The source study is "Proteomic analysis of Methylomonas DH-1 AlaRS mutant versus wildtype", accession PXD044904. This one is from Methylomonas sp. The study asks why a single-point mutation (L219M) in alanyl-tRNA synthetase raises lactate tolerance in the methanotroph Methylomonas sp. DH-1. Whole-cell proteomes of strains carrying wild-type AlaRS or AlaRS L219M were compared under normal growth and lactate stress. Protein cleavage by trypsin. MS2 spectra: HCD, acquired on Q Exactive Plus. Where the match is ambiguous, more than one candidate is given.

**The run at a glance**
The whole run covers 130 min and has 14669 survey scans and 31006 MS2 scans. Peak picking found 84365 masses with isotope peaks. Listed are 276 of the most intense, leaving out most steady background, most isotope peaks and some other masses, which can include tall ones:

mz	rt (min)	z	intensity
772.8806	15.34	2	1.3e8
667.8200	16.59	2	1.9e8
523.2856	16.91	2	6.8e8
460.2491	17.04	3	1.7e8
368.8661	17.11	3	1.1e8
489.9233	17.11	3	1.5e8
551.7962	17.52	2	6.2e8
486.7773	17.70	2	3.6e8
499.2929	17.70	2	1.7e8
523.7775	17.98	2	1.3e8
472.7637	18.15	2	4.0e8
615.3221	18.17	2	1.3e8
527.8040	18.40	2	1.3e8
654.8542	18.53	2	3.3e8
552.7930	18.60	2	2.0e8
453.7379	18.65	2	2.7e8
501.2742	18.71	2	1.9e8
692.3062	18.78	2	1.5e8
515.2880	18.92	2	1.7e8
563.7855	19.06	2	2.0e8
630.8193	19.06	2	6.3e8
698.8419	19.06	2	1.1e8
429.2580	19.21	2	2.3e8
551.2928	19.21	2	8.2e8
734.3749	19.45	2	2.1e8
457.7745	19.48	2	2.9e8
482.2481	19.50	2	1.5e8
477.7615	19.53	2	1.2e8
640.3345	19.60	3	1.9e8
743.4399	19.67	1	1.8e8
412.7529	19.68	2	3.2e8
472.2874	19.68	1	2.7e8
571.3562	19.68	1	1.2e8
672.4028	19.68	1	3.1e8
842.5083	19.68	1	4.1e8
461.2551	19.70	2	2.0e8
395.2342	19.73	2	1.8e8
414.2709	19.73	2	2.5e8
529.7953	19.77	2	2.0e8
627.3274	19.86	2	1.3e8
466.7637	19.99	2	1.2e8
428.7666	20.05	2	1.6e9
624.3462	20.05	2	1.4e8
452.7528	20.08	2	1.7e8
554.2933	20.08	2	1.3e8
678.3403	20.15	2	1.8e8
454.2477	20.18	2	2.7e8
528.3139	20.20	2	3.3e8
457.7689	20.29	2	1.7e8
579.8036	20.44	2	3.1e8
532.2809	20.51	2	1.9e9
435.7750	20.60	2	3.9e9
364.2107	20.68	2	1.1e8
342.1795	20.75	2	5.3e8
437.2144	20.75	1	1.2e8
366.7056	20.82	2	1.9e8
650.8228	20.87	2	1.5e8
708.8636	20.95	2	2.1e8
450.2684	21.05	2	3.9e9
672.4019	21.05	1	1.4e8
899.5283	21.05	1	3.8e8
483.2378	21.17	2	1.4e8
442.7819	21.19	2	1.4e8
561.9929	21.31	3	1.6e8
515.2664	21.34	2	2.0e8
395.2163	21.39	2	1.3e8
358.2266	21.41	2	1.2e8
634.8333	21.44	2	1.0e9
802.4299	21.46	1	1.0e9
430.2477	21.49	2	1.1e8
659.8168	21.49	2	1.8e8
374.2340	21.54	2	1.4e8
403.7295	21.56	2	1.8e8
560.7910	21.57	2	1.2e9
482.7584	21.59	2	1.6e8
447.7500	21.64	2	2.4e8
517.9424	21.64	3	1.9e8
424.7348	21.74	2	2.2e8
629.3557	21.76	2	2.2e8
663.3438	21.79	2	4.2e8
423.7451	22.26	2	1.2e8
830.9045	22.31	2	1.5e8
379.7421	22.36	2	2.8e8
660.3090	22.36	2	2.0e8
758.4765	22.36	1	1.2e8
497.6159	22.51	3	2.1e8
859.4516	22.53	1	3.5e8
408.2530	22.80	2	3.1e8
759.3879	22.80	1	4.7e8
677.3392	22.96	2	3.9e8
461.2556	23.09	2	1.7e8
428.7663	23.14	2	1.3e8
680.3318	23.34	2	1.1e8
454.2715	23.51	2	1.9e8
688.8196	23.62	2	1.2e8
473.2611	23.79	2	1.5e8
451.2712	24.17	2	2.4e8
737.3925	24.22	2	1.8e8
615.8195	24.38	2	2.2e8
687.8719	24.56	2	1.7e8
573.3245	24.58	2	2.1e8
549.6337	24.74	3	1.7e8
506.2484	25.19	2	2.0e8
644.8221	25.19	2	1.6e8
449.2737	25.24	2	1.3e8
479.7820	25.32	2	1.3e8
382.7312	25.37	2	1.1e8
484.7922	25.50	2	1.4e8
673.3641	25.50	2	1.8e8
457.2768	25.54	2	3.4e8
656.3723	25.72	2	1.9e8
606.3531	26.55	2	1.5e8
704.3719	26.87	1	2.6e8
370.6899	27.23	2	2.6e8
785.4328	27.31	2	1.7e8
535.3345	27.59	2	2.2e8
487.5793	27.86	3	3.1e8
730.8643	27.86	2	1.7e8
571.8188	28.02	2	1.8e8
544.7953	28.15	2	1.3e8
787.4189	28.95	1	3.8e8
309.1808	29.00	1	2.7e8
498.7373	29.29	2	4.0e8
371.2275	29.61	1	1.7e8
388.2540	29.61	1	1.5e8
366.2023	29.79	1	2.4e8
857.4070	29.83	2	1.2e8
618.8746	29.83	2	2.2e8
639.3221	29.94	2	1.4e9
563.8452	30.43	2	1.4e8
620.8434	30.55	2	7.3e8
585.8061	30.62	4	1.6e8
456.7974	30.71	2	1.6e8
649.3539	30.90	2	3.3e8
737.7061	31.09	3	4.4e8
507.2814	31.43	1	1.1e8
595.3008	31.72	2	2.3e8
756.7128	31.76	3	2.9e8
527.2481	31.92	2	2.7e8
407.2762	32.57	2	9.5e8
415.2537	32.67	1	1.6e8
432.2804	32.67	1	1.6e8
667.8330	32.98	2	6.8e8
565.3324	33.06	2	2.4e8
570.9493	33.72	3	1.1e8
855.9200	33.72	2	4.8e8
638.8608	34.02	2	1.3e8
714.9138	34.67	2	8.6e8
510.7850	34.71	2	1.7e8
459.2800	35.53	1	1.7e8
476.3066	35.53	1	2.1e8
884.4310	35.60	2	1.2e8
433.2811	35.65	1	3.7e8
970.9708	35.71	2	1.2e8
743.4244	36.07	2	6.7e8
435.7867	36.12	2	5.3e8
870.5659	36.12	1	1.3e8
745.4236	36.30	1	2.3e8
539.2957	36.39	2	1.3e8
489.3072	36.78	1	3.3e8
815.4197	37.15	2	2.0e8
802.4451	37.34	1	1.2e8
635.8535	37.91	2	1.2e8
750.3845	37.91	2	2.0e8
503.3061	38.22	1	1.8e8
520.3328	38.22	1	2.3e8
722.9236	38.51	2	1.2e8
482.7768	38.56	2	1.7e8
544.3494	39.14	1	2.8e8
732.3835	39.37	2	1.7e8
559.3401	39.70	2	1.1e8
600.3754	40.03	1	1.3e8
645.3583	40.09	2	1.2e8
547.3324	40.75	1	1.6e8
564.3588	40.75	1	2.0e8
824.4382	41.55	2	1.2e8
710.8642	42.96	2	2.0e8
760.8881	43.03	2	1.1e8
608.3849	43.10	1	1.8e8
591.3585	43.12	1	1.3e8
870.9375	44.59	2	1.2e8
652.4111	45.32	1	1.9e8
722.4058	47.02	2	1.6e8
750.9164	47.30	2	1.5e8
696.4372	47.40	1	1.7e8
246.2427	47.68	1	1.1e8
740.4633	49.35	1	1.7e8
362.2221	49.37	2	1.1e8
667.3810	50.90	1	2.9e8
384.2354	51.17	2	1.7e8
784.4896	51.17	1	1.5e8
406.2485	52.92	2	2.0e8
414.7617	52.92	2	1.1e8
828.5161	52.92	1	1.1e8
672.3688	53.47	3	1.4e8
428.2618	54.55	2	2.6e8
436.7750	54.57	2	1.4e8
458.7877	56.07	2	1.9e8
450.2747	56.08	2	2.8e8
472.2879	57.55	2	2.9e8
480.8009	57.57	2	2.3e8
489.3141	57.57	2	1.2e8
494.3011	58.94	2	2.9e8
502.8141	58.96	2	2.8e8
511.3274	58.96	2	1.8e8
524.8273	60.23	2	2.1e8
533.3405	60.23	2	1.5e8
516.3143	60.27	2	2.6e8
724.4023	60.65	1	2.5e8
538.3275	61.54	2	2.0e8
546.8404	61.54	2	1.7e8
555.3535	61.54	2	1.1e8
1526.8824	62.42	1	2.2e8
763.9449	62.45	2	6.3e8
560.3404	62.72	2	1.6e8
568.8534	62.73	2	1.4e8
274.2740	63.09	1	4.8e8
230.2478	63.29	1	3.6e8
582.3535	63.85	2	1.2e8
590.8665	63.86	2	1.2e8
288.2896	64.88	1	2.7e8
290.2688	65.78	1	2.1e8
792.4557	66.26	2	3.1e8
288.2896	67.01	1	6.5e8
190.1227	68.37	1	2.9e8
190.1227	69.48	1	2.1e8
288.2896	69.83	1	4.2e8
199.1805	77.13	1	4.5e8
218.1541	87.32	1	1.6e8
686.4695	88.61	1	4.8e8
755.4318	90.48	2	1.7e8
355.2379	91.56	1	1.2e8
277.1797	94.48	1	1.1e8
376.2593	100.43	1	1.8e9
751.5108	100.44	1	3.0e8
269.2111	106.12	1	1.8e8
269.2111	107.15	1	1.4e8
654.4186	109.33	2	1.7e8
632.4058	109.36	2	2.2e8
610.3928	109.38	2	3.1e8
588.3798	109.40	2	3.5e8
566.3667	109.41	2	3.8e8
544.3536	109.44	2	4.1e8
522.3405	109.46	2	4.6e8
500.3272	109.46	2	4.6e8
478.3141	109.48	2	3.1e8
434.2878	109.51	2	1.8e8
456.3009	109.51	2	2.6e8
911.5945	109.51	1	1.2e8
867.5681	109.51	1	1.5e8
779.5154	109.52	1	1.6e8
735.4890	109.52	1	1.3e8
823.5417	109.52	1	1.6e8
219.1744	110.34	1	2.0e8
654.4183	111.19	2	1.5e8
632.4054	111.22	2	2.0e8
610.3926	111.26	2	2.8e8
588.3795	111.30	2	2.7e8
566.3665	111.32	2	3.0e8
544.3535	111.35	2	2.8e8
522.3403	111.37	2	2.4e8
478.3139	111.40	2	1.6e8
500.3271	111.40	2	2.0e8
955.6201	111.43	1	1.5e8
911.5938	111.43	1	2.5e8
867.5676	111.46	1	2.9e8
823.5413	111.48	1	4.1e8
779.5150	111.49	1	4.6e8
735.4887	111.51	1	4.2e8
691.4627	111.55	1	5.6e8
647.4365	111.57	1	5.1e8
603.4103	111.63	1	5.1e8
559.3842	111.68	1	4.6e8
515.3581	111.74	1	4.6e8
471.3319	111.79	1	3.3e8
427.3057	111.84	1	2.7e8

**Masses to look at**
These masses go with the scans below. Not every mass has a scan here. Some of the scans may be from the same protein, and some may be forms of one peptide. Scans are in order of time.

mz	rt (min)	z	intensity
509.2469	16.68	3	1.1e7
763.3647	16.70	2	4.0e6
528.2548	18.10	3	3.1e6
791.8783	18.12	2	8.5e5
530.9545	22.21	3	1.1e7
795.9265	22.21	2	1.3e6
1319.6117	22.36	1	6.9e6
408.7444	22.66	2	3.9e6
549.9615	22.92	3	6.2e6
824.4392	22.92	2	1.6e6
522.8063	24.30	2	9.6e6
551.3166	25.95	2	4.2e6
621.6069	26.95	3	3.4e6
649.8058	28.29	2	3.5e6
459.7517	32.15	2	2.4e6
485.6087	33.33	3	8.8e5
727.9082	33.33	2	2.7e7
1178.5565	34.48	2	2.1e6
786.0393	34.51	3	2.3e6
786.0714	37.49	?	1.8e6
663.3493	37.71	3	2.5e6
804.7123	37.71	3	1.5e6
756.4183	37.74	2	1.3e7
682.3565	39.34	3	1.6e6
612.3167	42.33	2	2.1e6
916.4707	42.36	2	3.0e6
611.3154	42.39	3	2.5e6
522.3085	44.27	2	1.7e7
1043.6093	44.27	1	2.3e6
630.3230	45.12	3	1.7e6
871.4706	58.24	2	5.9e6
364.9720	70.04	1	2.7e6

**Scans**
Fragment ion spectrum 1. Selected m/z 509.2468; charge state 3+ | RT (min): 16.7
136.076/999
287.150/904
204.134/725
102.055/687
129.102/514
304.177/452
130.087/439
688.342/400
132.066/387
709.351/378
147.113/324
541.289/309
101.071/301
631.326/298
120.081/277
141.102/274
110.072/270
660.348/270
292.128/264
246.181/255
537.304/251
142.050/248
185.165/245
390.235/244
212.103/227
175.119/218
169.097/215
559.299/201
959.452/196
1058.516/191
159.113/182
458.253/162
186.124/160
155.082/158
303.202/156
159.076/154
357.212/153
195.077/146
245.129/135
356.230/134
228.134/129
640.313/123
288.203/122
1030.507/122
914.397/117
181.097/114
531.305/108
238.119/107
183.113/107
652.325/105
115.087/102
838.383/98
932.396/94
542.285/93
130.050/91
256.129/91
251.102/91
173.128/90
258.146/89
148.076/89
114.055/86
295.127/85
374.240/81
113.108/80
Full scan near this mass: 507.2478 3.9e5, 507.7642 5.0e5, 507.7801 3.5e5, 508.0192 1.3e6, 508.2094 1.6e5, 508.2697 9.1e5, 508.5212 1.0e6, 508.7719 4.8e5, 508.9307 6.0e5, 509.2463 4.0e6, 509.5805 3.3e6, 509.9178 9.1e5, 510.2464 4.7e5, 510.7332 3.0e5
Assignment: FRPGTEEGDYQVK, high
Protein: Translation initiation factor IF-3 (infC, A0AA91I4W0, Methylomonas koyamae)
Assignments:
147.113  y1
246.181  y2
374.240  y3
537.304  y4
652.325  y5
709.351  y6
304.177  b2
458.253  b4
559.299  b5
688.342  b6
129.102  y1-18
130.087  y1-17
356.230  y3-18
357.212  y3-17
287.150  b2-17
541.289  b5-18
531.305  a5
660.348  a6
238.119  internal PGT-18
256.129  internal PGT
101.071  Q immonium
102.055  E immonium
120.081  F immonium
136.076  Y immonium

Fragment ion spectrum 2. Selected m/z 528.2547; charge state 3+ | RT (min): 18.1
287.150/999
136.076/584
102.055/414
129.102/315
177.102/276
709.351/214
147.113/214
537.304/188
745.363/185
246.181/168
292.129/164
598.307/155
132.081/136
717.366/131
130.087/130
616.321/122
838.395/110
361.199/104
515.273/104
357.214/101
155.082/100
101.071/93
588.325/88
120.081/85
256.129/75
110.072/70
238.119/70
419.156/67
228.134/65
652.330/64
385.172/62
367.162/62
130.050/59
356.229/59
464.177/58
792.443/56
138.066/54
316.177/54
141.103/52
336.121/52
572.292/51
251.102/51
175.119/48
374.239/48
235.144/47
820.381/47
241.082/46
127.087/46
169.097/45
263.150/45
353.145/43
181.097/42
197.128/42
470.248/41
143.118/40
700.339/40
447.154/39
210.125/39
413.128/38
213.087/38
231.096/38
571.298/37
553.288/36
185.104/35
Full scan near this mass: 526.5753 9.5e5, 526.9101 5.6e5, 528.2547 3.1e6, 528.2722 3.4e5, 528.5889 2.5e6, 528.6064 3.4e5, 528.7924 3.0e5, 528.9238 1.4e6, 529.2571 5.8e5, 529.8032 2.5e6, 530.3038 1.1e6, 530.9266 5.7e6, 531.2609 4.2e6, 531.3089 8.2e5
Compared with scan 1, this peptide measures about 57.02 Da heavier. The peaks in common include scan 1's y1, y2, y3, y4, y5 and y6. Shifted by that mass: that scan's b2 to 361.199, b4 to 515.273, b5 to 616.321, b6 to 745.363.
Assignment: [+57.0215]-FRPGTEEGDYQVK, medium
Protein: Translation initiation factor IF-3 (infC, A0AA91I4W0, Methylomonas koyamae), if the peptide is right
Assignments:
147.113  y1
246.181  y2
374.239  y3
537.304  y4
652.330  y5
709.351  y6
838.395  y7
361.199  b2
515.273  b4
616.321  b5
745.363  b6
129.102  y1-18
130.087  y1-17
356.229  y3-18
357.214  y3-17
820.381  y7-18
598.307  b5-18
177.102  a1
588.325  a5
717.366  a6
127.087  internal PG-28
155.082  internal PG
213.087  internal TE-18
228.134  internal QV
231.096  internal TE
238.119  internal PGT-18
256.129  internal PGT
292.129  internal YQ
336.121  internal GDY
385.172  internal PGTE
464.177  internal GDYQ
101.071  Q immonium
102.055  E immonium
120.081  F immonium
136.076  Y immonium

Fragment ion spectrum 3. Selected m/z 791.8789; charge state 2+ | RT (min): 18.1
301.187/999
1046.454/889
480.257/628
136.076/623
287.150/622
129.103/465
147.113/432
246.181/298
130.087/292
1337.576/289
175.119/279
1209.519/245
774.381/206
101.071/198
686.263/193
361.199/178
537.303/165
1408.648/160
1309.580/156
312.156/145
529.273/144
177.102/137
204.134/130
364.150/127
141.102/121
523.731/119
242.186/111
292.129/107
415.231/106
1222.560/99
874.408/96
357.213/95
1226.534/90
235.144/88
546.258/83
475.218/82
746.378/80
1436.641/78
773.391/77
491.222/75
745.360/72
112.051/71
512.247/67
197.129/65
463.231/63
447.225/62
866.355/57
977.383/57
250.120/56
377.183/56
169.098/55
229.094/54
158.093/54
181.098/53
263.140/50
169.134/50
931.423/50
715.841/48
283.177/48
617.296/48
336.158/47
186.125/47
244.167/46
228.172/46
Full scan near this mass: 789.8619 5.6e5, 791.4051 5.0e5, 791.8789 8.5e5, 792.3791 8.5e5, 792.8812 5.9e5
Assignment: [+57.0215]-FRPGTEEGDYQVK, low
Protein: Translation initiation factor IF-3 (infC, A0AA91I4W0, Methylomonas koyamae), if the peptide is right
Assignments:
147.113  y1
246.181  y2
537.303  y4
1222.560  y11
361.199  b2
745.360  b6
874.408  b7
931.423  b8
1046.454  b9
523.731  b9(2+)
1209.519  b10
1337.576  b11
1436.641  b12
129.103  y1-18
130.087  y1-17
228.172  y2-18
357.213  y3-17
475.218  y8-18(2+)
177.102  a1
1309.580  a11
1408.648  a12
101.071  Q immonium
136.076  Y immonium

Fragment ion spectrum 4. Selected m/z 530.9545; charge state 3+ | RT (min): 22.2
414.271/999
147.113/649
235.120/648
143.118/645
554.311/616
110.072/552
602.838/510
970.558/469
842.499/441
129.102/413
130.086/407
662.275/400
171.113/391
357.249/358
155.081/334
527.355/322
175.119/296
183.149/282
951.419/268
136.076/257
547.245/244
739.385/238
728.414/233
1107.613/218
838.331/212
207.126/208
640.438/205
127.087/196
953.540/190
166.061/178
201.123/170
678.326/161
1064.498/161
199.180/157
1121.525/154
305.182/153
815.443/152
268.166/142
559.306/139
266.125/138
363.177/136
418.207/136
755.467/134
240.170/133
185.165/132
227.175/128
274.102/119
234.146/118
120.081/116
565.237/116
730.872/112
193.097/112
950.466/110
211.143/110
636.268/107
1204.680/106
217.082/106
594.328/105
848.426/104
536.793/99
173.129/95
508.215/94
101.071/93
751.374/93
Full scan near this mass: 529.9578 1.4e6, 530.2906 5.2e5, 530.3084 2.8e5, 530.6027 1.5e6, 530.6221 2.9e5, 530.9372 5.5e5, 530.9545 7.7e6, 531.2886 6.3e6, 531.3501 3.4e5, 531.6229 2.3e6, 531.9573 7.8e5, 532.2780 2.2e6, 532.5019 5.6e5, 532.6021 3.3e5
Assignment: LGDTPHQSDIIGPIK, high
Protein: ATP synthase gamma chain (atpG, A0AA91DCS9, Methylomonas koyamae)
Assignments:
147.113  y1
357.249  y3
414.271  y4
527.355  y5
640.438  y6
755.467  y7
842.499  y8
970.558  y9
1107.613  y10
554.311  y10(2+)
602.838  y11(2+)
739.385  y14(2+)
171.113  b2
951.419  b9
1064.498  b10
129.102  y1-18
130.086  y1-17
594.328  y11-17(2+)
730.872  y14-17(2+)
143.118  a2
127.087  internal GP-28
155.081  internal GP
183.149  internal PI-28
199.180  internal II-28
207.126  internal PH-28
211.143  internal PI
217.082  internal DT
227.175  internal II
235.120  internal PH
266.125  internal HQ
268.166  internal IGP
274.102  internal GDT
363.177  internal PHQ
565.237  internal PHQSD
101.071  Q immonium
110.072  H immonium

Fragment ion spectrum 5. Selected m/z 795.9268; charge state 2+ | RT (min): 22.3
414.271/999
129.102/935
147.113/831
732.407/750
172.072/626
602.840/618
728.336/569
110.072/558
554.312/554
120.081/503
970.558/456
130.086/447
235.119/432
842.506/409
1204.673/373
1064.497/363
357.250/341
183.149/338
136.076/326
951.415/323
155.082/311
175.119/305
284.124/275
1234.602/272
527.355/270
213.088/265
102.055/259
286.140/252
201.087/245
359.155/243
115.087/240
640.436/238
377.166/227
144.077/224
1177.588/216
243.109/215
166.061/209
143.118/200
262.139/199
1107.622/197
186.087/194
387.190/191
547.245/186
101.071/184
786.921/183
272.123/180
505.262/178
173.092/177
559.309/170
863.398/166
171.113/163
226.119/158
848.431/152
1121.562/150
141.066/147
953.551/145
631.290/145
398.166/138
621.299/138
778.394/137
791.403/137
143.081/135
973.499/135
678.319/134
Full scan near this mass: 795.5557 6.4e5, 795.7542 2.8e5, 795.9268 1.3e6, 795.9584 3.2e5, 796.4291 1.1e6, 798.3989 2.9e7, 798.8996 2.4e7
The same neutral mass as scan 4, in a different charge state and at about the same time. Shared peaks include scan 4's y4, y5, y6, y8, y9, y10, y10(2+) and y11(2+).
Assignment: LGDTPHQSDIIGPIK, high
Protein: ATP synthase gamma chain (atpG, A0AA91DCS9, Methylomonas koyamae)
Assignments:
147.113  y1
357.250  y3
414.271  y4
527.355  y5
640.436  y6
842.506  y8
970.558  y9
1107.622  y10
554.312  y10(2+)
1204.673  y11
602.840  y11(2+)
171.113  b2
286.140  b3
387.190  b4
621.299  b6
951.415  b9
1064.497  b10
1177.588  b11
1234.602  b12
129.102  y1-18
130.086  y1-17
143.118  a2
786.921  parent-18(2+)
155.082  internal GP
235.119  internal PH
678.319  internal PHQSDI
101.071  Q immonium
110.072  H immonium

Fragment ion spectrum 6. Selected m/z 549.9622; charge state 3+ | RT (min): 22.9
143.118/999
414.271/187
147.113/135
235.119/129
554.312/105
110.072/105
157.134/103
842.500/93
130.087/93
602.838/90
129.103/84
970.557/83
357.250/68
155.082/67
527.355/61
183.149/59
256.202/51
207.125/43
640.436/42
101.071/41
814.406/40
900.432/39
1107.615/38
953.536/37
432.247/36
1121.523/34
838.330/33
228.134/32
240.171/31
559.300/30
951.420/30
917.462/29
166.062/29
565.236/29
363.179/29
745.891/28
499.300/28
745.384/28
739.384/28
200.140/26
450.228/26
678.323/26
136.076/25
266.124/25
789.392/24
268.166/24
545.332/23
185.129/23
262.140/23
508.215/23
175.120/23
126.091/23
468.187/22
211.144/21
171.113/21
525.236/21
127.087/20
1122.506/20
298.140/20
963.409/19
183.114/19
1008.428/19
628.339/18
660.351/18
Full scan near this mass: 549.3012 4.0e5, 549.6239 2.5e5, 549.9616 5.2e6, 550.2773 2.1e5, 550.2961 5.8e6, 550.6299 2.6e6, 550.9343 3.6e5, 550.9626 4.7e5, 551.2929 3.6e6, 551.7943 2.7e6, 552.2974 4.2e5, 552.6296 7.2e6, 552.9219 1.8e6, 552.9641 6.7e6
Relative to scan 4, the neutral mass is about 57.02 Da heavier. Shared peaks include that scan's y5, y6, y8, y9, y10, y10(2+), y11(2+) and y14(2+). Shifted by that mass: scan 4's b2 to 228.134, b10 to 1121.523.
Assignment: [+57.0215]-LGDTPHQSDIIGPIK, fairly high
Protein: ATP synthase gamma chain (atpG, A0AA91DCS9, Methylomonas koyamae)
Assignments:
147.113  y1
357.250  y3
414.271  y4
527.355  y5
640.436  y6
842.500  y8
970.557  y9
1107.615  y10
554.312  y10(2+)
602.838  y11(2+)
739.384  y14(2+)
171.113  b1
228.134  b2
678.323  b6
1121.523  b10
129.103  y1-18
130.087  y1-17
953.536  y9-17
143.118  a1
200.140  a2
127.087  internal GP-28
155.082  internal GP
183.149  internal PI-28
207.125  internal PH-28
211.144  internal PI
235.119  internal PH
266.124  internal HQ
268.166  internal IGP
363.179  internal PHQ
468.187  internal HQSD
565.236  internal PHQSD
101.071  Q immonium
110.072  H immonium

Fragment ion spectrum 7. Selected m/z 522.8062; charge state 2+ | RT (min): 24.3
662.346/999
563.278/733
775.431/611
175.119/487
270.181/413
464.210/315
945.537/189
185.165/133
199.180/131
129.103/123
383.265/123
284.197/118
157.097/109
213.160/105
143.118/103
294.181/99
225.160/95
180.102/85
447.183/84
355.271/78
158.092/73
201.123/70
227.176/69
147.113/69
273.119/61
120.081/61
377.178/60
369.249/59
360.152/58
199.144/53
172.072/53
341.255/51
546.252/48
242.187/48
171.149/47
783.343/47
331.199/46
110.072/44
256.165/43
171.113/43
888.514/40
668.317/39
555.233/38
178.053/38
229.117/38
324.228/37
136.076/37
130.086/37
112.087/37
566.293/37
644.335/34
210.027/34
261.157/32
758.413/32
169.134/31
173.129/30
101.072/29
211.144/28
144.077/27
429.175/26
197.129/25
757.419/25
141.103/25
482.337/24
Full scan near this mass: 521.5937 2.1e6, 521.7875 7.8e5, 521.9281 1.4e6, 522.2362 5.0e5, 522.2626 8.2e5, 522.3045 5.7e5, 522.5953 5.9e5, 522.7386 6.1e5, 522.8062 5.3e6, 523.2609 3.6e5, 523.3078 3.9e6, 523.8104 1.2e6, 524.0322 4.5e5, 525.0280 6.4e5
Assignment: VGIIVVSSDR, high
Protein: ATP synthase gamma chain (atpG, A0AA91DCS9, Methylomonas koyamae)
Assignments:
175.119  y1
377.178  y3
464.210  y4
563.278  y5
662.346  y6
775.431  y7
888.514  y8
945.537  y9
157.097  b2
270.181  b3
383.265  b4
482.337  b5
158.092  y1-17
273.119  y2-17
360.152  y3-17
447.183  y4-17
546.252  y5-17
644.335  y6-18
757.419  y7-18
129.103  a2
242.187  a3
355.271  a4
143.118  internal GI-28
171.113  internal GI
171.149  internal VV-28
185.165  internal IV-28
199.144  internal VV
199.180  internal II-28
213.160  internal IV
227.176  internal II
284.197  internal GII
112.087  R-17 immonium

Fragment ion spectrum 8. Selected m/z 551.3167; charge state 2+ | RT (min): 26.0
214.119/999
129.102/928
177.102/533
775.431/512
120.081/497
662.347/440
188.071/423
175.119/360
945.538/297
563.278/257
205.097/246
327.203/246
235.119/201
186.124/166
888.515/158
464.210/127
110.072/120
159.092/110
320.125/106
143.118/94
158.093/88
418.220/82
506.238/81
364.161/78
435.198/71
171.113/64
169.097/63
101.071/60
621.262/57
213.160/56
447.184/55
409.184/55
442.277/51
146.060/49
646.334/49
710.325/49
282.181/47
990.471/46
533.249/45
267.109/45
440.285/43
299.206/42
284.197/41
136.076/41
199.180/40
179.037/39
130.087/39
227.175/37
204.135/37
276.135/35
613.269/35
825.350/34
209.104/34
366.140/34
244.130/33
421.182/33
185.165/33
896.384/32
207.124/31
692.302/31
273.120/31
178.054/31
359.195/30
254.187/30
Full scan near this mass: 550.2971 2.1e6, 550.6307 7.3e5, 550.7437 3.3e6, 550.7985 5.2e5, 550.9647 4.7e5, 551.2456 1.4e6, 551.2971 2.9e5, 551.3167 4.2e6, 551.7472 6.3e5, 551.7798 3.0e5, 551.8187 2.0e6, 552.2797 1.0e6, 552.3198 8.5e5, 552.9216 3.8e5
Assignment: [+43.0058]-IGIIVVSSDR, fairly high
Protein: a variant or close relative of ATP synthase gamma chain (atpG, A0AA91DCS9, Methylomonas koyamae)
Assignments:
175.119  y1
464.210  y4
563.278  y5
662.347  y6
775.431  y7
888.515  y8
945.538  y9
214.119  b2
327.203  b3
440.285  b4
158.093  y1-17
273.120  y2-17
447.184  y4-17
129.102  a1
186.124  a2
299.206  a3
143.118  internal GI-28
171.113  internal GI
185.165  internal IV-28
199.180  internal II-28
213.160  internal IV
227.175  internal II
284.197  internal GII

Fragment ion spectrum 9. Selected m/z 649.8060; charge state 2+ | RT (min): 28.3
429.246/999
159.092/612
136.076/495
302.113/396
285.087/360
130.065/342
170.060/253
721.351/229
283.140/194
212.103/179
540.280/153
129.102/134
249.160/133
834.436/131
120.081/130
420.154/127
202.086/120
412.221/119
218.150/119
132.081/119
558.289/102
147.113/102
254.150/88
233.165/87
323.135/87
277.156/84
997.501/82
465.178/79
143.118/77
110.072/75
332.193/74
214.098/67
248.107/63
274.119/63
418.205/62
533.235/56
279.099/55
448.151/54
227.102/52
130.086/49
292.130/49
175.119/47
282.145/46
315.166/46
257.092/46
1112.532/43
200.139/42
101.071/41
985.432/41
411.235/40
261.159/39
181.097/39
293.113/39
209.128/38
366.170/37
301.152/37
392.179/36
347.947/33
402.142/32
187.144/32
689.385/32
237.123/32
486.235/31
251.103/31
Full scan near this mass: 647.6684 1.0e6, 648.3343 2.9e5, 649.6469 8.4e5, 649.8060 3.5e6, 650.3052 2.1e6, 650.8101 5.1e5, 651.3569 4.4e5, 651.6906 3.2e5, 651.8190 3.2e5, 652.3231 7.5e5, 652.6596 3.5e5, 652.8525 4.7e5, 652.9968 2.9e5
Assignment: WDYLYEPNAK, high
Protein: ATP synthase gamma chain (atpG, A0AA91DCS9, Methylomonas koyamae)
Assignments:
147.113  y1
218.150  y2
332.193  y3
429.246  y4
558.289  y5
721.351  y6
834.436  y7
997.501  y8
1112.532  y9
302.113  b2
465.178  b3
129.102  y1-18
130.086  y1-17
200.139  y2-18
315.166  y3-17
411.235  y4-18
412.221  y4-17
540.280  y5-18
274.119  a2
212.103  internal PN
227.102  internal EP
249.160  internal YL-28
251.103  internal DY-28
277.156  internal YL
279.099  internal DY
283.140  internal PNA
293.113  internal YE
136.076  Y immonium
159.092  W immonium

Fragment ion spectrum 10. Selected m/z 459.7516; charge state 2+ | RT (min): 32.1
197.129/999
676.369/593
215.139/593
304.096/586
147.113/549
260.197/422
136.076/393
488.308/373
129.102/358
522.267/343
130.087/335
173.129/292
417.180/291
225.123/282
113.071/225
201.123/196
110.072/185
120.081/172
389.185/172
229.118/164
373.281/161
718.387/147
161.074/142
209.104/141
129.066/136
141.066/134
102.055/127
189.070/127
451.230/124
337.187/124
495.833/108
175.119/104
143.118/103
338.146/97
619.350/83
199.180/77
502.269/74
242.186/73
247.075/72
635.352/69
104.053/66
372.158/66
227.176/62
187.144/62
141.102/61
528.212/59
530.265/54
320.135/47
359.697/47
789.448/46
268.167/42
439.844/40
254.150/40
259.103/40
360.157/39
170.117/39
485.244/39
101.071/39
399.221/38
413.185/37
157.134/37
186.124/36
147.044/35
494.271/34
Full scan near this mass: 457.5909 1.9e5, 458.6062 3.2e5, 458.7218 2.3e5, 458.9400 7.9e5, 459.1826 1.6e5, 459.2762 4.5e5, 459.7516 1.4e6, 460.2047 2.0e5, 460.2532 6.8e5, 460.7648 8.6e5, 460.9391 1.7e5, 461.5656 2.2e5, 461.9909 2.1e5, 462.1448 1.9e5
Assignment: ELGMDLLK, high
Protein: Translation initiation factor IF-3 (infC, A0AA91I4W0, Methylomonas koyamae)
Assignments:
147.113  y1
260.197  y2
373.281  y3
488.308  y4
619.350  y5
676.369  y6
789.448  y7
129.102  y1-18
130.087  y1-17
242.186  y2-18
225.123  b2-18
413.185  b4-18
528.212  b5-18
102.055  a1
215.139  a2
304.096  internal GMD
360.157  internal MDL
417.180  internal LGMD
104.053  M immonium

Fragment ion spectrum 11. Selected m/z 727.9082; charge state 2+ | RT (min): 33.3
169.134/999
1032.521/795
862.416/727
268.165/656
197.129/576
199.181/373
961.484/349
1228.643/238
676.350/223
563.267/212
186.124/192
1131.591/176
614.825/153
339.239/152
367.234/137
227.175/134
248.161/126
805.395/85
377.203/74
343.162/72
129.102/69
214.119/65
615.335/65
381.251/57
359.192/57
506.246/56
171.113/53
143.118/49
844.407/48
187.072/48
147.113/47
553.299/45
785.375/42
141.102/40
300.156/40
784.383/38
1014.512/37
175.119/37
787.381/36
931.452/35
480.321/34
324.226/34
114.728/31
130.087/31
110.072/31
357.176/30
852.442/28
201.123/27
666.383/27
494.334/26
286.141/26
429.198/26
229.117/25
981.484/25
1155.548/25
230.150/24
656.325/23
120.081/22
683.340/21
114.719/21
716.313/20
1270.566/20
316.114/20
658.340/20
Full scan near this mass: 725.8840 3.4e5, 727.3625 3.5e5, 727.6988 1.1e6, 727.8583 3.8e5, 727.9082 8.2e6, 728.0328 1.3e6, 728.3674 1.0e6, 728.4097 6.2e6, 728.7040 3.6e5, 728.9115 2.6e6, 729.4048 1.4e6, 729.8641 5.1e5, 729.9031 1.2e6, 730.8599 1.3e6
Assignment: LLPVAVGELGEETK, high
Protein: ATP synthase gamma chain (atpG, A0AA91DCS9, Methylomonas koyamae)
Assignments:
147.113  y1
248.161  y2
377.203  y3
506.246  y4
563.267  y5
676.350  y6
805.395  y7
862.416  y8
961.484  y9
1032.521  y10
1131.591  y11
1228.643  y12
614.825  y12(2+)
227.175  b2
324.226  b3
494.334  b5
129.102  y1-18
130.087  y1-17
230.150  y2-18
359.192  y3-18
658.340  y6-18
787.381  y7-18
844.407  y8-18
1014.512  y10-18
199.181  a2
143.118  internal VA-28
169.134  internal PV-28
171.113  internal VA
187.072  internal GE
197.129  internal PV
268.165  internal PVA
286.141  internal VGE
300.156  internal GEL
316.114  internal GEE
357.176  internal AVGE
367.234  internal PVAV
381.251  internal LPVA
429.198  internal ELGE
553.299  internal PVAVGE

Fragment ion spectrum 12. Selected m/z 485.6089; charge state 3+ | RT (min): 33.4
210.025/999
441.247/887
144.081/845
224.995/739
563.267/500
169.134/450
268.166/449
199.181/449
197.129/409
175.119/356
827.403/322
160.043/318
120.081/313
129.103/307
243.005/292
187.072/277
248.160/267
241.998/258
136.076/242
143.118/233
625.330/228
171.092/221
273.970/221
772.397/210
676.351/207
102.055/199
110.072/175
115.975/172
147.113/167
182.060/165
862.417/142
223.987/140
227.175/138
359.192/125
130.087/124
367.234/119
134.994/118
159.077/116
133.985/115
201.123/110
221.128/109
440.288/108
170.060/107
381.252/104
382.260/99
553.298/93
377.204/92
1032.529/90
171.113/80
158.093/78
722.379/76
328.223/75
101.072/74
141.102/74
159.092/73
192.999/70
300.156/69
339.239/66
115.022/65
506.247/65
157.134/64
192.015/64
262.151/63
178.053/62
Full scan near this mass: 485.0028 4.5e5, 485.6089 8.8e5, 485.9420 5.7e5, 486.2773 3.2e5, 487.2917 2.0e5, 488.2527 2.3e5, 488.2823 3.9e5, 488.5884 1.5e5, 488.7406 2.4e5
Same neutral mass as scan 11, at another charge and at about the same time. The peaks in common include scan 11's y1, y2, y3, y4, y5, y6, y8 and y10.
Assignment: LLPVAVGELGEETK, high
Protein: ATP synthase gamma chain (atpG, A0AA91DCS9, Methylomonas koyamae)
Assignments:
147.113  y1
248.160  y2
377.204  y3
506.247  y4
563.267  y5
676.351  y6
862.417  y8
1032.529  y10
227.175  b2
129.103  y1-18
130.087  y1-17
359.192  y3-18
199.181  a2
102.055  E immonium

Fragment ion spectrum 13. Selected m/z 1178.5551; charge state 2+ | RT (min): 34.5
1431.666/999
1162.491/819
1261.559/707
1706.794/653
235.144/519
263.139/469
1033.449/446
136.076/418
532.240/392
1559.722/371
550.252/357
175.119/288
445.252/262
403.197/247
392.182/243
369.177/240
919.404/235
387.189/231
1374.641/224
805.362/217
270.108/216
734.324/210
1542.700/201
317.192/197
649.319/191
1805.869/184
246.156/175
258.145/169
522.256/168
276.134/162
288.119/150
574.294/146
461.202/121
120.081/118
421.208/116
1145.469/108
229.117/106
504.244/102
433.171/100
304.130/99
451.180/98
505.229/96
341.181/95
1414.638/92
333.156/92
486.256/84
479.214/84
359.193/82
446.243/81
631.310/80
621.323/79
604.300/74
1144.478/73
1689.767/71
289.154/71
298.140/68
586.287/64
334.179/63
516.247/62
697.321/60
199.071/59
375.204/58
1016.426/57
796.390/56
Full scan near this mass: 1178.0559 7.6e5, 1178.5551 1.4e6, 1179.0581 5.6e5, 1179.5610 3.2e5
Assignment: YVESAVFQGLVENNAC[+57.0215]EQAAR as its M+1 isotope, high
Protein: ATP synthase gamma chain (atpG, A0AA91DCS9, Methylomonas koyamae)
Assignments:
175.119  y1
246.156  y2
317.192  y3
445.252  y4
574.294  y5
734.324  y6
805.362  y7
919.404  y8
1033.449  y9
1162.491  y10
1261.559  y11
1374.641  y12
1431.666  y13
1559.722  y14
1706.794  y15
1805.869  y16
263.139  b2
392.182  b3
479.214  b4
550.252  b5
649.319  b6
796.390  b7
1016.426  y9-17
1144.478  y10-18
1145.469  y10-17
1414.638  y13-17
1542.700  y14-17
1689.767  y15-17
461.202  b4-18
532.240  b5-18
631.310  b6-18
235.144  a2
522.256  a5
621.323  a6
229.117  internal VE
258.145  internal SAV
270.108  internal ESA-18
276.134  internal FQ
288.119  internal ESA
333.156  internal FQG
375.204  internal VFQ
387.189  internal VESA
446.243  internal AVFQ
120.081  F immonium
136.076  Y immonium

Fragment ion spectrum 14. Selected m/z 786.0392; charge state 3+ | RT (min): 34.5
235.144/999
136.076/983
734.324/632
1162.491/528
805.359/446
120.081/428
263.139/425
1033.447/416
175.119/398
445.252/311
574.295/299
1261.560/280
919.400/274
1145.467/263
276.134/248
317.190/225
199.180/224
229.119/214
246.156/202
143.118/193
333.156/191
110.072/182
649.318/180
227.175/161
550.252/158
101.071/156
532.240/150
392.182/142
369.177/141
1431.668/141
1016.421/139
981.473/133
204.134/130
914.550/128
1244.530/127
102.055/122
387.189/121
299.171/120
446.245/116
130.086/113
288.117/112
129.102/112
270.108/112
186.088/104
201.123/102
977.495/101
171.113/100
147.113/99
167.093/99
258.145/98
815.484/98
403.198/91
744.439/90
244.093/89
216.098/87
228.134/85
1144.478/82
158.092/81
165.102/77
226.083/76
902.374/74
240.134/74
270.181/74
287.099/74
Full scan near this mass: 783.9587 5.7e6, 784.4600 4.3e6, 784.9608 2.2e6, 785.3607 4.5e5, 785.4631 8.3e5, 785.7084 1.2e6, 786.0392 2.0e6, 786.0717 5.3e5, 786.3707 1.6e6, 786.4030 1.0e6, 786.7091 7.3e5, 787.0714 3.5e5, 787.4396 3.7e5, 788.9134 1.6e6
Assignment: YVESAVFQGLVENNAC[+57.0215]EQAAR as its M+1 isotope, high
Protein: ATP synthase gamma chain (atpG, A0AA91DCS9, Methylomonas koyamae)
Assignments:
175.119  y1
246.156  y2
317.190  y3
445.252  y4
574.295  y5
734.324  y6
805.359  y7
919.400  y8
1033.447  y9
1162.491  y10
1261.560  y11
1431.668  y13
263.139  b2
392.182  b3
550.252  b5
649.318  b6
981.473  b9
158.092  y1-17
902.374  y8-17
1016.421  y9-17
1144.478  y10-18
1145.467  y10-17
1244.530  y11-17
532.240  b5-18
235.144  a2
143.118  internal AV-28
171.113  internal AV
186.088  internal QG
201.123  internal VE-28
216.098  internal EN-28
226.083  internal EN-18
229.119  internal VE
240.134  internal SAV-18
244.093  internal EN
258.145  internal SAV
270.108  internal ESA-18
270.181  internal GLV
276.134  internal FQ
288.117  internal ESA
299.171  internal QGL
333.156  internal FQG
387.189  internal VESA
101.071  Q immonium
102.055  E immonium
120.081  F immonium
136.076  Y immonium

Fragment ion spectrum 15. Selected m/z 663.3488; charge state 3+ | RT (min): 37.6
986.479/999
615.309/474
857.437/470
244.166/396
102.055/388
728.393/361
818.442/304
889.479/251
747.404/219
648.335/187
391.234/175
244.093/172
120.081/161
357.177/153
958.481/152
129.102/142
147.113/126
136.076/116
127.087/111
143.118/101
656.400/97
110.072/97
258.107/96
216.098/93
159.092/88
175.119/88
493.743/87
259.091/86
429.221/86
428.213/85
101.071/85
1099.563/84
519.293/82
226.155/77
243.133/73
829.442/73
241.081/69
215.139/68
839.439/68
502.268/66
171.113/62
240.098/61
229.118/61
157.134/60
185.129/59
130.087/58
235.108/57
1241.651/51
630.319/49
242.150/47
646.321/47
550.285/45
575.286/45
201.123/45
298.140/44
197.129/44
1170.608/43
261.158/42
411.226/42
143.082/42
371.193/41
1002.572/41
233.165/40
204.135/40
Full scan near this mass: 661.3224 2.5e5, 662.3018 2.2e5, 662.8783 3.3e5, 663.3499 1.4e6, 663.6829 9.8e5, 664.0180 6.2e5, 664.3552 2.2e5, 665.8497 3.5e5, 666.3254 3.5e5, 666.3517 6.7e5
Assignment: RIETDLEELAAVEQFPK, high
Protein: Translation initiation factor IF-3 (infC, A0AA91I4W0, Methylomonas koyamae)
Assignments:
147.113  y1
244.166  y2
391.234  y3
519.293  y4
648.335  y5
747.404  y6
818.442  y7
889.479  y8
1002.572  y9
615.309  b5
728.393  b6
857.437  b7
429.221  b7(2+)
986.479  b8
493.743  b8(2+)
1099.563  b9
550.285  b9(2+)
1170.608  b10
129.102  y1-18
130.087  y1-17
226.155  y2-18
502.268  y4-17
630.319  y5-18
127.087  b2-17(2+)
829.442  a7
958.481  a8
143.082  internal AA
143.118  internal AV-28
157.134  internal LA-28
171.113  internal AV
185.129  internal LA
201.123  internal DL-28
215.139  internal IE-28
229.118  internal DL
240.098  internal EQ-18
241.081  internal EE-18
242.150  internal AAV
243.133  internal IE
258.107  internal EQ
259.091  internal EE
357.177  internal VEQ
371.193  internal AAVE
428.213  internal AVEQ
101.071  Q immonium
102.055  E immonium
120.081  F immonium

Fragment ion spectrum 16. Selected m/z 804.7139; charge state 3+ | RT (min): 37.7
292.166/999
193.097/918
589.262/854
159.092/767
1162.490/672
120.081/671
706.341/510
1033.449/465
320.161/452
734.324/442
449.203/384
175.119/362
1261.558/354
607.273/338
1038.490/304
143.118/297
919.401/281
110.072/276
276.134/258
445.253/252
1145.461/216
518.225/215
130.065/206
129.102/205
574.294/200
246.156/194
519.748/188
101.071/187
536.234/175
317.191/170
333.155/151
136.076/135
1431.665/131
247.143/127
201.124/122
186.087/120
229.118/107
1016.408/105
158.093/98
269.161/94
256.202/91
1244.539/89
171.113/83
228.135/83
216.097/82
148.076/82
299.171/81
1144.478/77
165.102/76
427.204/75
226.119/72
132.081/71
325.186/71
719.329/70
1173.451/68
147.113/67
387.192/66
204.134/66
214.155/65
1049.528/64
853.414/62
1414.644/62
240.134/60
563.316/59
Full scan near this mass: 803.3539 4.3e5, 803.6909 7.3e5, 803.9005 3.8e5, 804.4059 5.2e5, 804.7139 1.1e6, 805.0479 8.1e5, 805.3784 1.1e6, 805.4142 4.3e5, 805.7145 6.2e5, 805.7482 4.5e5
Assignment: [+57.0215]-YVESAVFQGLVENNAC[+57.0215]EQAAR, medium
Protein: ATP synthase gamma chain (atpG, A0AA91DCS9, Methylomonas koyamae), if the peptide is right
Assignments:
175.119  y1
246.156  y2
317.191  y3
445.253  y4
574.294  y5
734.324  y6
919.401  y8
1033.449  y9
1162.490  y10
1261.558  y11
1431.665  y13
320.161  b2
449.203  b3
536.234  b4
607.273  b5
706.341  b6
853.414  b7
1038.490  b9
158.093  y1-17
1144.478  y10-18
1145.461  y10-17
1244.539  y11-17
1414.644  y13-17
518.225  b4-18
589.262  b5-18
193.097  a1
292.166  a2
143.118  internal AV-28
171.113  internal AV
186.087  internal QG
201.124  internal VE-28
229.118  internal VE
247.143  internal VF
276.134  internal FQ
299.171  internal QGL
333.155  internal FQG
101.071  Q immonium
120.081  F immonium
136.076  Y immonium

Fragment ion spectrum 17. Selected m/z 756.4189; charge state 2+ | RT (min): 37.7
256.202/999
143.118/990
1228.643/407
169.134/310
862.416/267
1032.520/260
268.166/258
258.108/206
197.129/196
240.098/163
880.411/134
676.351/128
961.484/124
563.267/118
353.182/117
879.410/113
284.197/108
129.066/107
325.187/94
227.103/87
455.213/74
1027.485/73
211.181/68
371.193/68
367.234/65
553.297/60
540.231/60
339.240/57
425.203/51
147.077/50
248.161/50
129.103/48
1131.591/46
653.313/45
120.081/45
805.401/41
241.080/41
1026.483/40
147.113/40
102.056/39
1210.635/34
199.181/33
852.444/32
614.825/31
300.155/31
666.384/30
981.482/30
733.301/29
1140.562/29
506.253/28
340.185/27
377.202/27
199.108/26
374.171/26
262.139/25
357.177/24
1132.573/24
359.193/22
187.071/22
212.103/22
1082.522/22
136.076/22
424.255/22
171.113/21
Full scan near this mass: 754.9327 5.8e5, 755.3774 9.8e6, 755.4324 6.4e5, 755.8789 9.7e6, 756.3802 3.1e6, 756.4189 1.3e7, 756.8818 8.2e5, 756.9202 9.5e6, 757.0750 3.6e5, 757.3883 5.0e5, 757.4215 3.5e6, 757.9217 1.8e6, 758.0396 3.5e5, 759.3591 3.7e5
Relative to scan 12, the neutral mass is about 57.02 Da heavier. The peaks in common include scan 12's y1, y2, y3, y5, y6, y8 and y10. Moved by the same mass: scan 12's b2 to 284.197.
Assignment: [+57.0215]-LLPVAVGELGEETK, fairly high
Protein: ATP synthase gamma chain (atpG, A0AA91DCS9, Methylomonas koyamae)
Assignments:
147.113  y1
248.161  y2
377.202  y3
563.267  y5
676.351  y6
805.401  y7
862.416  y8
961.484  y9
1032.520  y10
1131.591  y11
1228.643  y12
614.825  y12(2+)
171.113  b1
284.197  b2
129.103  y1-18
359.193  y3-18
1210.635  y12-18
143.118  a1
256.202  a2
169.134  internal PV-28
187.071  internal GE
197.129  internal PV
268.166  internal PVA
300.155  internal GEL
357.177  internal AVGE
367.234  internal PVAV
424.255  internal PVAVG
553.297  internal PVAVGE
102.056  E immonium

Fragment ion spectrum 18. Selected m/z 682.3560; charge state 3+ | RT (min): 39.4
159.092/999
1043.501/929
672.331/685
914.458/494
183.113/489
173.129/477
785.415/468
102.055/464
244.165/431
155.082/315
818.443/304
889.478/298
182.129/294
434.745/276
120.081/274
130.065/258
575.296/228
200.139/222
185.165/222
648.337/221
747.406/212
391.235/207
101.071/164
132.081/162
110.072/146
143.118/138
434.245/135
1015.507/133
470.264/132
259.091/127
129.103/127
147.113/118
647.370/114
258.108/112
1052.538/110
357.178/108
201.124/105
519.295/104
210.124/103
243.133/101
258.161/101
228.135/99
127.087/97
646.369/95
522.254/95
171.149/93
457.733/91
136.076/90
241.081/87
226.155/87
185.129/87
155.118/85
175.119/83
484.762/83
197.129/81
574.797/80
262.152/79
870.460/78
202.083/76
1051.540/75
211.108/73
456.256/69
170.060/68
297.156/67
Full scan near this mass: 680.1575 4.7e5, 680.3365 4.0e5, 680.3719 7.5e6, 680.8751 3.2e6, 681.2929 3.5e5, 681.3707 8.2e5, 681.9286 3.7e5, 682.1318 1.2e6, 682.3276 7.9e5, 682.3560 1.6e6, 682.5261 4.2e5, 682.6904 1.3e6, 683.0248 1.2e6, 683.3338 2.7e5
Against scan 15, this peptide measures about 57.02 Da heavier. Recurring here: that scan's y1, y2, y3, y4, y5, y6, y7 and y8. Shifted by that mass, divided by the ion's charge: scan 15's b5 to 672.331, b6 to 785.415, b7 to 914.458, b7(2+) to 457.733, b8 to 1043.501.
Assignment: [+57.0215]-RIETDLEELAAVEQFPK, low or RIE[+57.0215]TDLEELAAVEQFPK, very low
Protein: Translation initiation factor IF-3 (infC, A0AA91I4W0, Methylomonas koyamae), if the peptide is right
Assignments under the best match:
147.113  y1
244.165  y2
391.235  y3
519.295  y4
648.337  y5
747.406  y6
818.443  y7
889.478  y8
456.256  b3
672.331  b5
785.415  b6
914.458  b7
457.733  b7(2+)
1043.501  b8
522.254  b8(2+)
129.103  y1-18
226.155  y2-18
1015.507  a8
357.178  internal VEQ
101.071  Q immonium
102.055  E immonium
120.081  F immonium

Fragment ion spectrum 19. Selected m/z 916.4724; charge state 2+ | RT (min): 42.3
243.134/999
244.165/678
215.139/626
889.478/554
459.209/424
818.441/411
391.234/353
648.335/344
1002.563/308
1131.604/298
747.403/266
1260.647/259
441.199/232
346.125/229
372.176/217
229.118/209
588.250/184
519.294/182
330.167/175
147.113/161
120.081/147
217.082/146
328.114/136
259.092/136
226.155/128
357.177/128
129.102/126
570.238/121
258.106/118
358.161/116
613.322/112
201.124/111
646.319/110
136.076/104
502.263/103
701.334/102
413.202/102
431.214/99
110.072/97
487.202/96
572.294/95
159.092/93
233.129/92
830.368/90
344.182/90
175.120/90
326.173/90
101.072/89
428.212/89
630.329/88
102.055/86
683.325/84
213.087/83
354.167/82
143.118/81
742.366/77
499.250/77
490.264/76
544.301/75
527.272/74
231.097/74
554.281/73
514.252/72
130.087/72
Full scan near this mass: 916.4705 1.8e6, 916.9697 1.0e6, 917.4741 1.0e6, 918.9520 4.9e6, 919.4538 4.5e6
Against scan 15, this peptide measures about 156.09 Da lighter. Recurring here: scan 15's y2, y3, y4, y5, y6, y7, y8 and y9. Shifted by that mass: scan 15's b5 to 459.209 (b4 here), b6 to 572.294 (b5 here), b7 to 701.334 (b6 here).
Assignment: IETDLEELAAVEQFPK, high
Protein: Translation initiation factor IF-3 (infC, A0AA91I4W0, Methylomonas koyamae)
Assignments:
147.113  y1
244.165  y2
391.234  y3
519.294  y4
648.335  y5
747.403  y6
818.441  y7
889.478  y8
1002.563  y9
1131.604  y10
1260.647  y11
243.134  b2
344.182  b3
459.209  b4
572.294  b5
701.334  b6
129.102  y1-18
130.087  y1-17
226.155  y2-18
502.263  y4-17
630.329  y5-18
326.173  b3-18
441.199  b4-18
554.281  b5-18
683.325  b6-18
215.139  a2
431.214  a4
544.301  a5
201.124  internal DL-28
213.087  internal ET-18
217.082  internal TD
229.118  internal DL
231.097  internal ET
258.106  internal EQ
259.092  internal EE
328.114  internal ETD-18
330.167  internal TDL
346.125  internal ETD
354.167  internal LEE-18
357.177  internal VEQ
358.161  internal DLE
372.176  internal LEE
428.212  internal AVEQ
487.202  internal DLEE
101.072  Q immonium
102.055  E immonium
120.081  F immonium

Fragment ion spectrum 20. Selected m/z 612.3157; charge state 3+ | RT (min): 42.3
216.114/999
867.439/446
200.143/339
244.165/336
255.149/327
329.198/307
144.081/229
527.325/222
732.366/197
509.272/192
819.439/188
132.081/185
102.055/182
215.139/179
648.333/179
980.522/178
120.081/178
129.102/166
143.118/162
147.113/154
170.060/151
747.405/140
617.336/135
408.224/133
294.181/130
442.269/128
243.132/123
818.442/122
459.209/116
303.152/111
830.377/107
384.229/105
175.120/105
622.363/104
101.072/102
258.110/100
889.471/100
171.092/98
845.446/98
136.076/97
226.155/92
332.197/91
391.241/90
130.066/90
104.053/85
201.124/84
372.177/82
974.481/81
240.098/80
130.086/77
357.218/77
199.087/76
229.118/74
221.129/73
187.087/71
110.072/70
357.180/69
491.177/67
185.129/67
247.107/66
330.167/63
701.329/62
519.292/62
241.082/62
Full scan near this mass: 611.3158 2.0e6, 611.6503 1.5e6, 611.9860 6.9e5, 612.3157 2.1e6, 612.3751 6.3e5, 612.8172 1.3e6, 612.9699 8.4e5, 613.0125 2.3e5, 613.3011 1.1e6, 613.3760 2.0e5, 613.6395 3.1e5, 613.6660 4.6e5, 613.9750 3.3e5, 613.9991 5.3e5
Assignment: IETDLEELAAVEQFPK as its M+3 isotope, fairly high
Protein: Translation initiation factor IF-3 (infC, A0AA91I4W0, Methylomonas koyamae)
Assignments:
147.113  y1
244.165  y2
519.292  y4
648.333  y5
747.405  y6
818.442  y7
889.471  y8
243.132  b2
459.209  b4
701.329  b6
830.377  b7
129.102  y1-18
130.086  y1-17
226.155  y2-18
215.139  a2
330.167  internal TDL
372.177  internal LEE
101.072  Q immonium
102.055  E immonium
120.081  F immonium
819.439  y7 13C

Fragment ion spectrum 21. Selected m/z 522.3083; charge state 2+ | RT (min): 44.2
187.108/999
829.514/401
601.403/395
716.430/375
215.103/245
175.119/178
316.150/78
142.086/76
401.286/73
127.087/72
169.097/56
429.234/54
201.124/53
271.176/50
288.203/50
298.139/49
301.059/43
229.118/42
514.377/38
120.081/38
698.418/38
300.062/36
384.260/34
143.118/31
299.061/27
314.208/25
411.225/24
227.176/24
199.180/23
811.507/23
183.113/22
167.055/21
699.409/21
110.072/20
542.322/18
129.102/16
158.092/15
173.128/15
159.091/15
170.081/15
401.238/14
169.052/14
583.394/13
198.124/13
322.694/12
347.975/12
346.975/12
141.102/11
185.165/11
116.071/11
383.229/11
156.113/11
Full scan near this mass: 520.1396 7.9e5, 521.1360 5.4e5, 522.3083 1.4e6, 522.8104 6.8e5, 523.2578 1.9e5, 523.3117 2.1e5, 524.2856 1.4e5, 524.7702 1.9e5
Assignment: DVLDSLLIR, high
Protein: ATP synthase gamma chain (atpG, A0AA91DCS9, Methylomonas koyamae)
Assignments:
175.119  y1
288.203  y2
401.286  y3
601.403  y5
716.430  y6
829.514  y7
215.103  b2
158.092  y1-17
271.176  y2-17
384.260  y3-17
583.394  y5-18
698.418  y6-18
699.409  y6-17
811.507  y7-18
187.108  a2
173.128  internal SL-28
183.113  internal SL-18
199.180  internal LL-28
201.124  internal SL
227.176  internal LL
229.118  internal LD
298.139  internal LDS-18
314.208  internal SLL
316.150  internal LDS
429.234  internal LDSL

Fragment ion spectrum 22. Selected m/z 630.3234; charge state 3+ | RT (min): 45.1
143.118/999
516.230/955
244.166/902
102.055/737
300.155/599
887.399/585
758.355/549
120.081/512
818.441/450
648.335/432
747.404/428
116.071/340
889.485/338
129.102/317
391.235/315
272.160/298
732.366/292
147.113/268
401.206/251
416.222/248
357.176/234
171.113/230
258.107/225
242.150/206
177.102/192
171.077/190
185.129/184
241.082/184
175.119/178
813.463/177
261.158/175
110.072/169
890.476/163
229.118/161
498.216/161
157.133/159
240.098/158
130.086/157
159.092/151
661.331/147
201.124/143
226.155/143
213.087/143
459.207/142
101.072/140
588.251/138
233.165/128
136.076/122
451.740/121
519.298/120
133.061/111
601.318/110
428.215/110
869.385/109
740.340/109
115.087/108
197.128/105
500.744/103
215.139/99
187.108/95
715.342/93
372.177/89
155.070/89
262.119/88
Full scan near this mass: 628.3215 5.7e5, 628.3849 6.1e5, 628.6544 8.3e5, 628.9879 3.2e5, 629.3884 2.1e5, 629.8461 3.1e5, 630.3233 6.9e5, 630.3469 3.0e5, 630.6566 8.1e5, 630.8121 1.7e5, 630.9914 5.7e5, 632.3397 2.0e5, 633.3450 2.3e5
Compared with scan 19, the neutral mass is about 57.02 Da heavier. The peaks in common include scan 19's y1, y2, y3, y4, y5, y6, y7 and y8. Moved by the same mass: scan 19's b2 to 300.155, b3 to 401.206, b4 to 516.230, b6 to 758.355.
Assignment: [+57.0215]-IETDLEELAAVEQFPK, fairly high
Protein: Translation initiation factor IF-3 (infC, A0AA91I4W0, Methylomonas koyamae)
Assignments:
147.113  y1
244.166  y2
391.235  y3
519.298  y4
648.335  y5
747.404  y6
818.441  y7
889.485  y8
171.113  b1
300.155  b2
401.206  b3
516.230  b4
758.355  b6
887.399  b7
129.102  y1-18
130.086  y1-17
226.155  y2-18
498.216  b4-18
740.340  b6-18
869.385  b7-18
143.118  a1
272.160  a2
157.133  internal LA-28
185.129  internal LA
201.124  internal DL-28
229.118  internal DL
240.098  internal EQ-18
242.150  internal AAV
258.107  internal EQ
357.176  internal VEQ
372.177  internal LEE
428.215  internal AVEQ
459.207  internal ETDL
101.072  Q immonium
102.055  E immonium
120.081  F immonium

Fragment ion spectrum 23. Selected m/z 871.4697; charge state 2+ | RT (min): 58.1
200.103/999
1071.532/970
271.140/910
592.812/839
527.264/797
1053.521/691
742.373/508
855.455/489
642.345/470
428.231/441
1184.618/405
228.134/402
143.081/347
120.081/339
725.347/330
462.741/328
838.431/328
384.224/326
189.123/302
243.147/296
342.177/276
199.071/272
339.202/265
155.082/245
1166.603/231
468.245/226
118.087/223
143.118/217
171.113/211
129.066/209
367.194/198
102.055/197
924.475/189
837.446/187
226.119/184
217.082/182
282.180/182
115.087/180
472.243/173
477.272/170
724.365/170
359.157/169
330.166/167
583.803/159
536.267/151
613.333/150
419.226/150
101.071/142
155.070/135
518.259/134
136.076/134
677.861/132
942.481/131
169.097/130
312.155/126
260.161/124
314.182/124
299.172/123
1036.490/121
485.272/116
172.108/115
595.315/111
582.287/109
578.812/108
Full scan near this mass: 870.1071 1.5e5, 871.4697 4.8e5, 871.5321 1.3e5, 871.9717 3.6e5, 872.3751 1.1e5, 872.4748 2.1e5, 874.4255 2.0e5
Assignment: QAAITQEISEIVAGAAAV, high
Protein: ATP synthase gamma chain (atpG, A0AA91DCS9, Methylomonas koyamae)
Assignments:
118.087  y1
189.123  y2
260.161  y3
200.103  b2
271.140  b3
384.224  b4
485.272  b5
613.333  b6
742.373  b7
855.455  b8
942.481  b9
1071.532  b10
1184.618  b11
171.113  y2-18
367.194  b4-17
468.245  b5-17
595.315  b6-18
724.365  b7-18
725.347  b7-17
837.446  b8-18
838.431  b8-17
924.475  b9-18
1053.521  b10-18
1166.603  b11-18
101.071  a1
172.108  a2
243.147  a3
115.087  internal AA-28
129.066  internal AG
143.081  internal AA
199.071  internal SE-18
217.082  internal SE
228.134  internal VAG
299.172  internal VAGA
312.155  internal EIS-18
330.166  internal EIS
359.157  internal TQE
472.243  internal ITQE
102.055  E immonium

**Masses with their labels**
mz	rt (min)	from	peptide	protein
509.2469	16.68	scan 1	FRPGTEEGDYQVK	infC
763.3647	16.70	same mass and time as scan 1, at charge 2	FRPGTEEGDYQVK	infC
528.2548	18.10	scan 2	[+57.0215]-FRPGTEEGDYQVK (uncertain)	infC, if the peptide is right
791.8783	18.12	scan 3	[+57.0215]-FRPGTEEGDYQVK (only a guess)	infC, if the peptide is right
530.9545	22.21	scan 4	LGDTPHQSDIIGPIK	atpG
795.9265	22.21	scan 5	LGDTPHQSDIIGPIK	atpG
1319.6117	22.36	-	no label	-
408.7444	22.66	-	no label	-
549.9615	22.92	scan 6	[+57.0215]-LGDTPHQSDIIGPIK	atpG
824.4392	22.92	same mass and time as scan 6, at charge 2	[+57.0215]-LGDTPHQSDIIGPIK	atpG
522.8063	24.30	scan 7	VGIIVVSSDR	atpG
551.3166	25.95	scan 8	[+43.0058]-IGIIVVSSDR	a variant or close relative of atpG
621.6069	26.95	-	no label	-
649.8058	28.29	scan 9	WDYLYEPNAK	atpG
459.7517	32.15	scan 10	ELGMDLLK	infC
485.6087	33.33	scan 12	LLPVAVGELGEETK	atpG
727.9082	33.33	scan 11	LLPVAVGELGEETK	atpG
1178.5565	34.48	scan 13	YVESAVFQGLVENNAC[+57.0215]EQAAR as its M+1 isotope	atpG
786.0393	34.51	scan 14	YVESAVFQGLVENNAC[+57.0215]EQAAR as its M+1 isotope	atpG
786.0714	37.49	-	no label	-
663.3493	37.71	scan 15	RIETDLEELAAVEQFPK	infC
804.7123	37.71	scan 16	[+57.0215]-YVESAVFQGLVENNAC[+57.0215]EQAAR (uncertain)	atpG, if the peptide is right
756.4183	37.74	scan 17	[+57.0215]-LLPVAVGELGEETK	atpG
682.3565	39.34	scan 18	[+57.0215]-RIETDLEELAAVEQFPK (uncertain)	infC, if the peptide is right
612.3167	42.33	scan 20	IETDLEELAAVEQFPK as its M+3 isotope	infC
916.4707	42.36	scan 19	IETDLEELAAVEQFPK	infC
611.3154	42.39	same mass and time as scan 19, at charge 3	IETDLEELAAVEQFPK	infC
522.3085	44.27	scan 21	DVLDSLLIR	atpG
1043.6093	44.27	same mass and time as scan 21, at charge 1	DVLDSLLIR	atpG
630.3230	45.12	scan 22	[+57.0215]-IETDLEELAAVEQFPK	infC
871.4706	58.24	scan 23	QAAITQEISEIVAGAAAV	atpG
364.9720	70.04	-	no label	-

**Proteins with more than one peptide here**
- Scans 1, 10, 15, 19, 20 and 22: 4 peptides of Translation initiation factor IF-3 (infC, A0AA91I4W0, Methylomonas koyamae). These scans cover residues 80-92 and 121-145 of its 161 residues. Scans 2, 3 and 18 may belong here too.
- Scans 4, 5, 6, 7, 8, 9, 11, 12, 13, 14, 17, 21 and 23: 8 peptides of ATP synthase gamma chain (atpG, A0AA91DCS9, Methylomonas koyamae) or of its close relatives. Scan 16 may belong here too.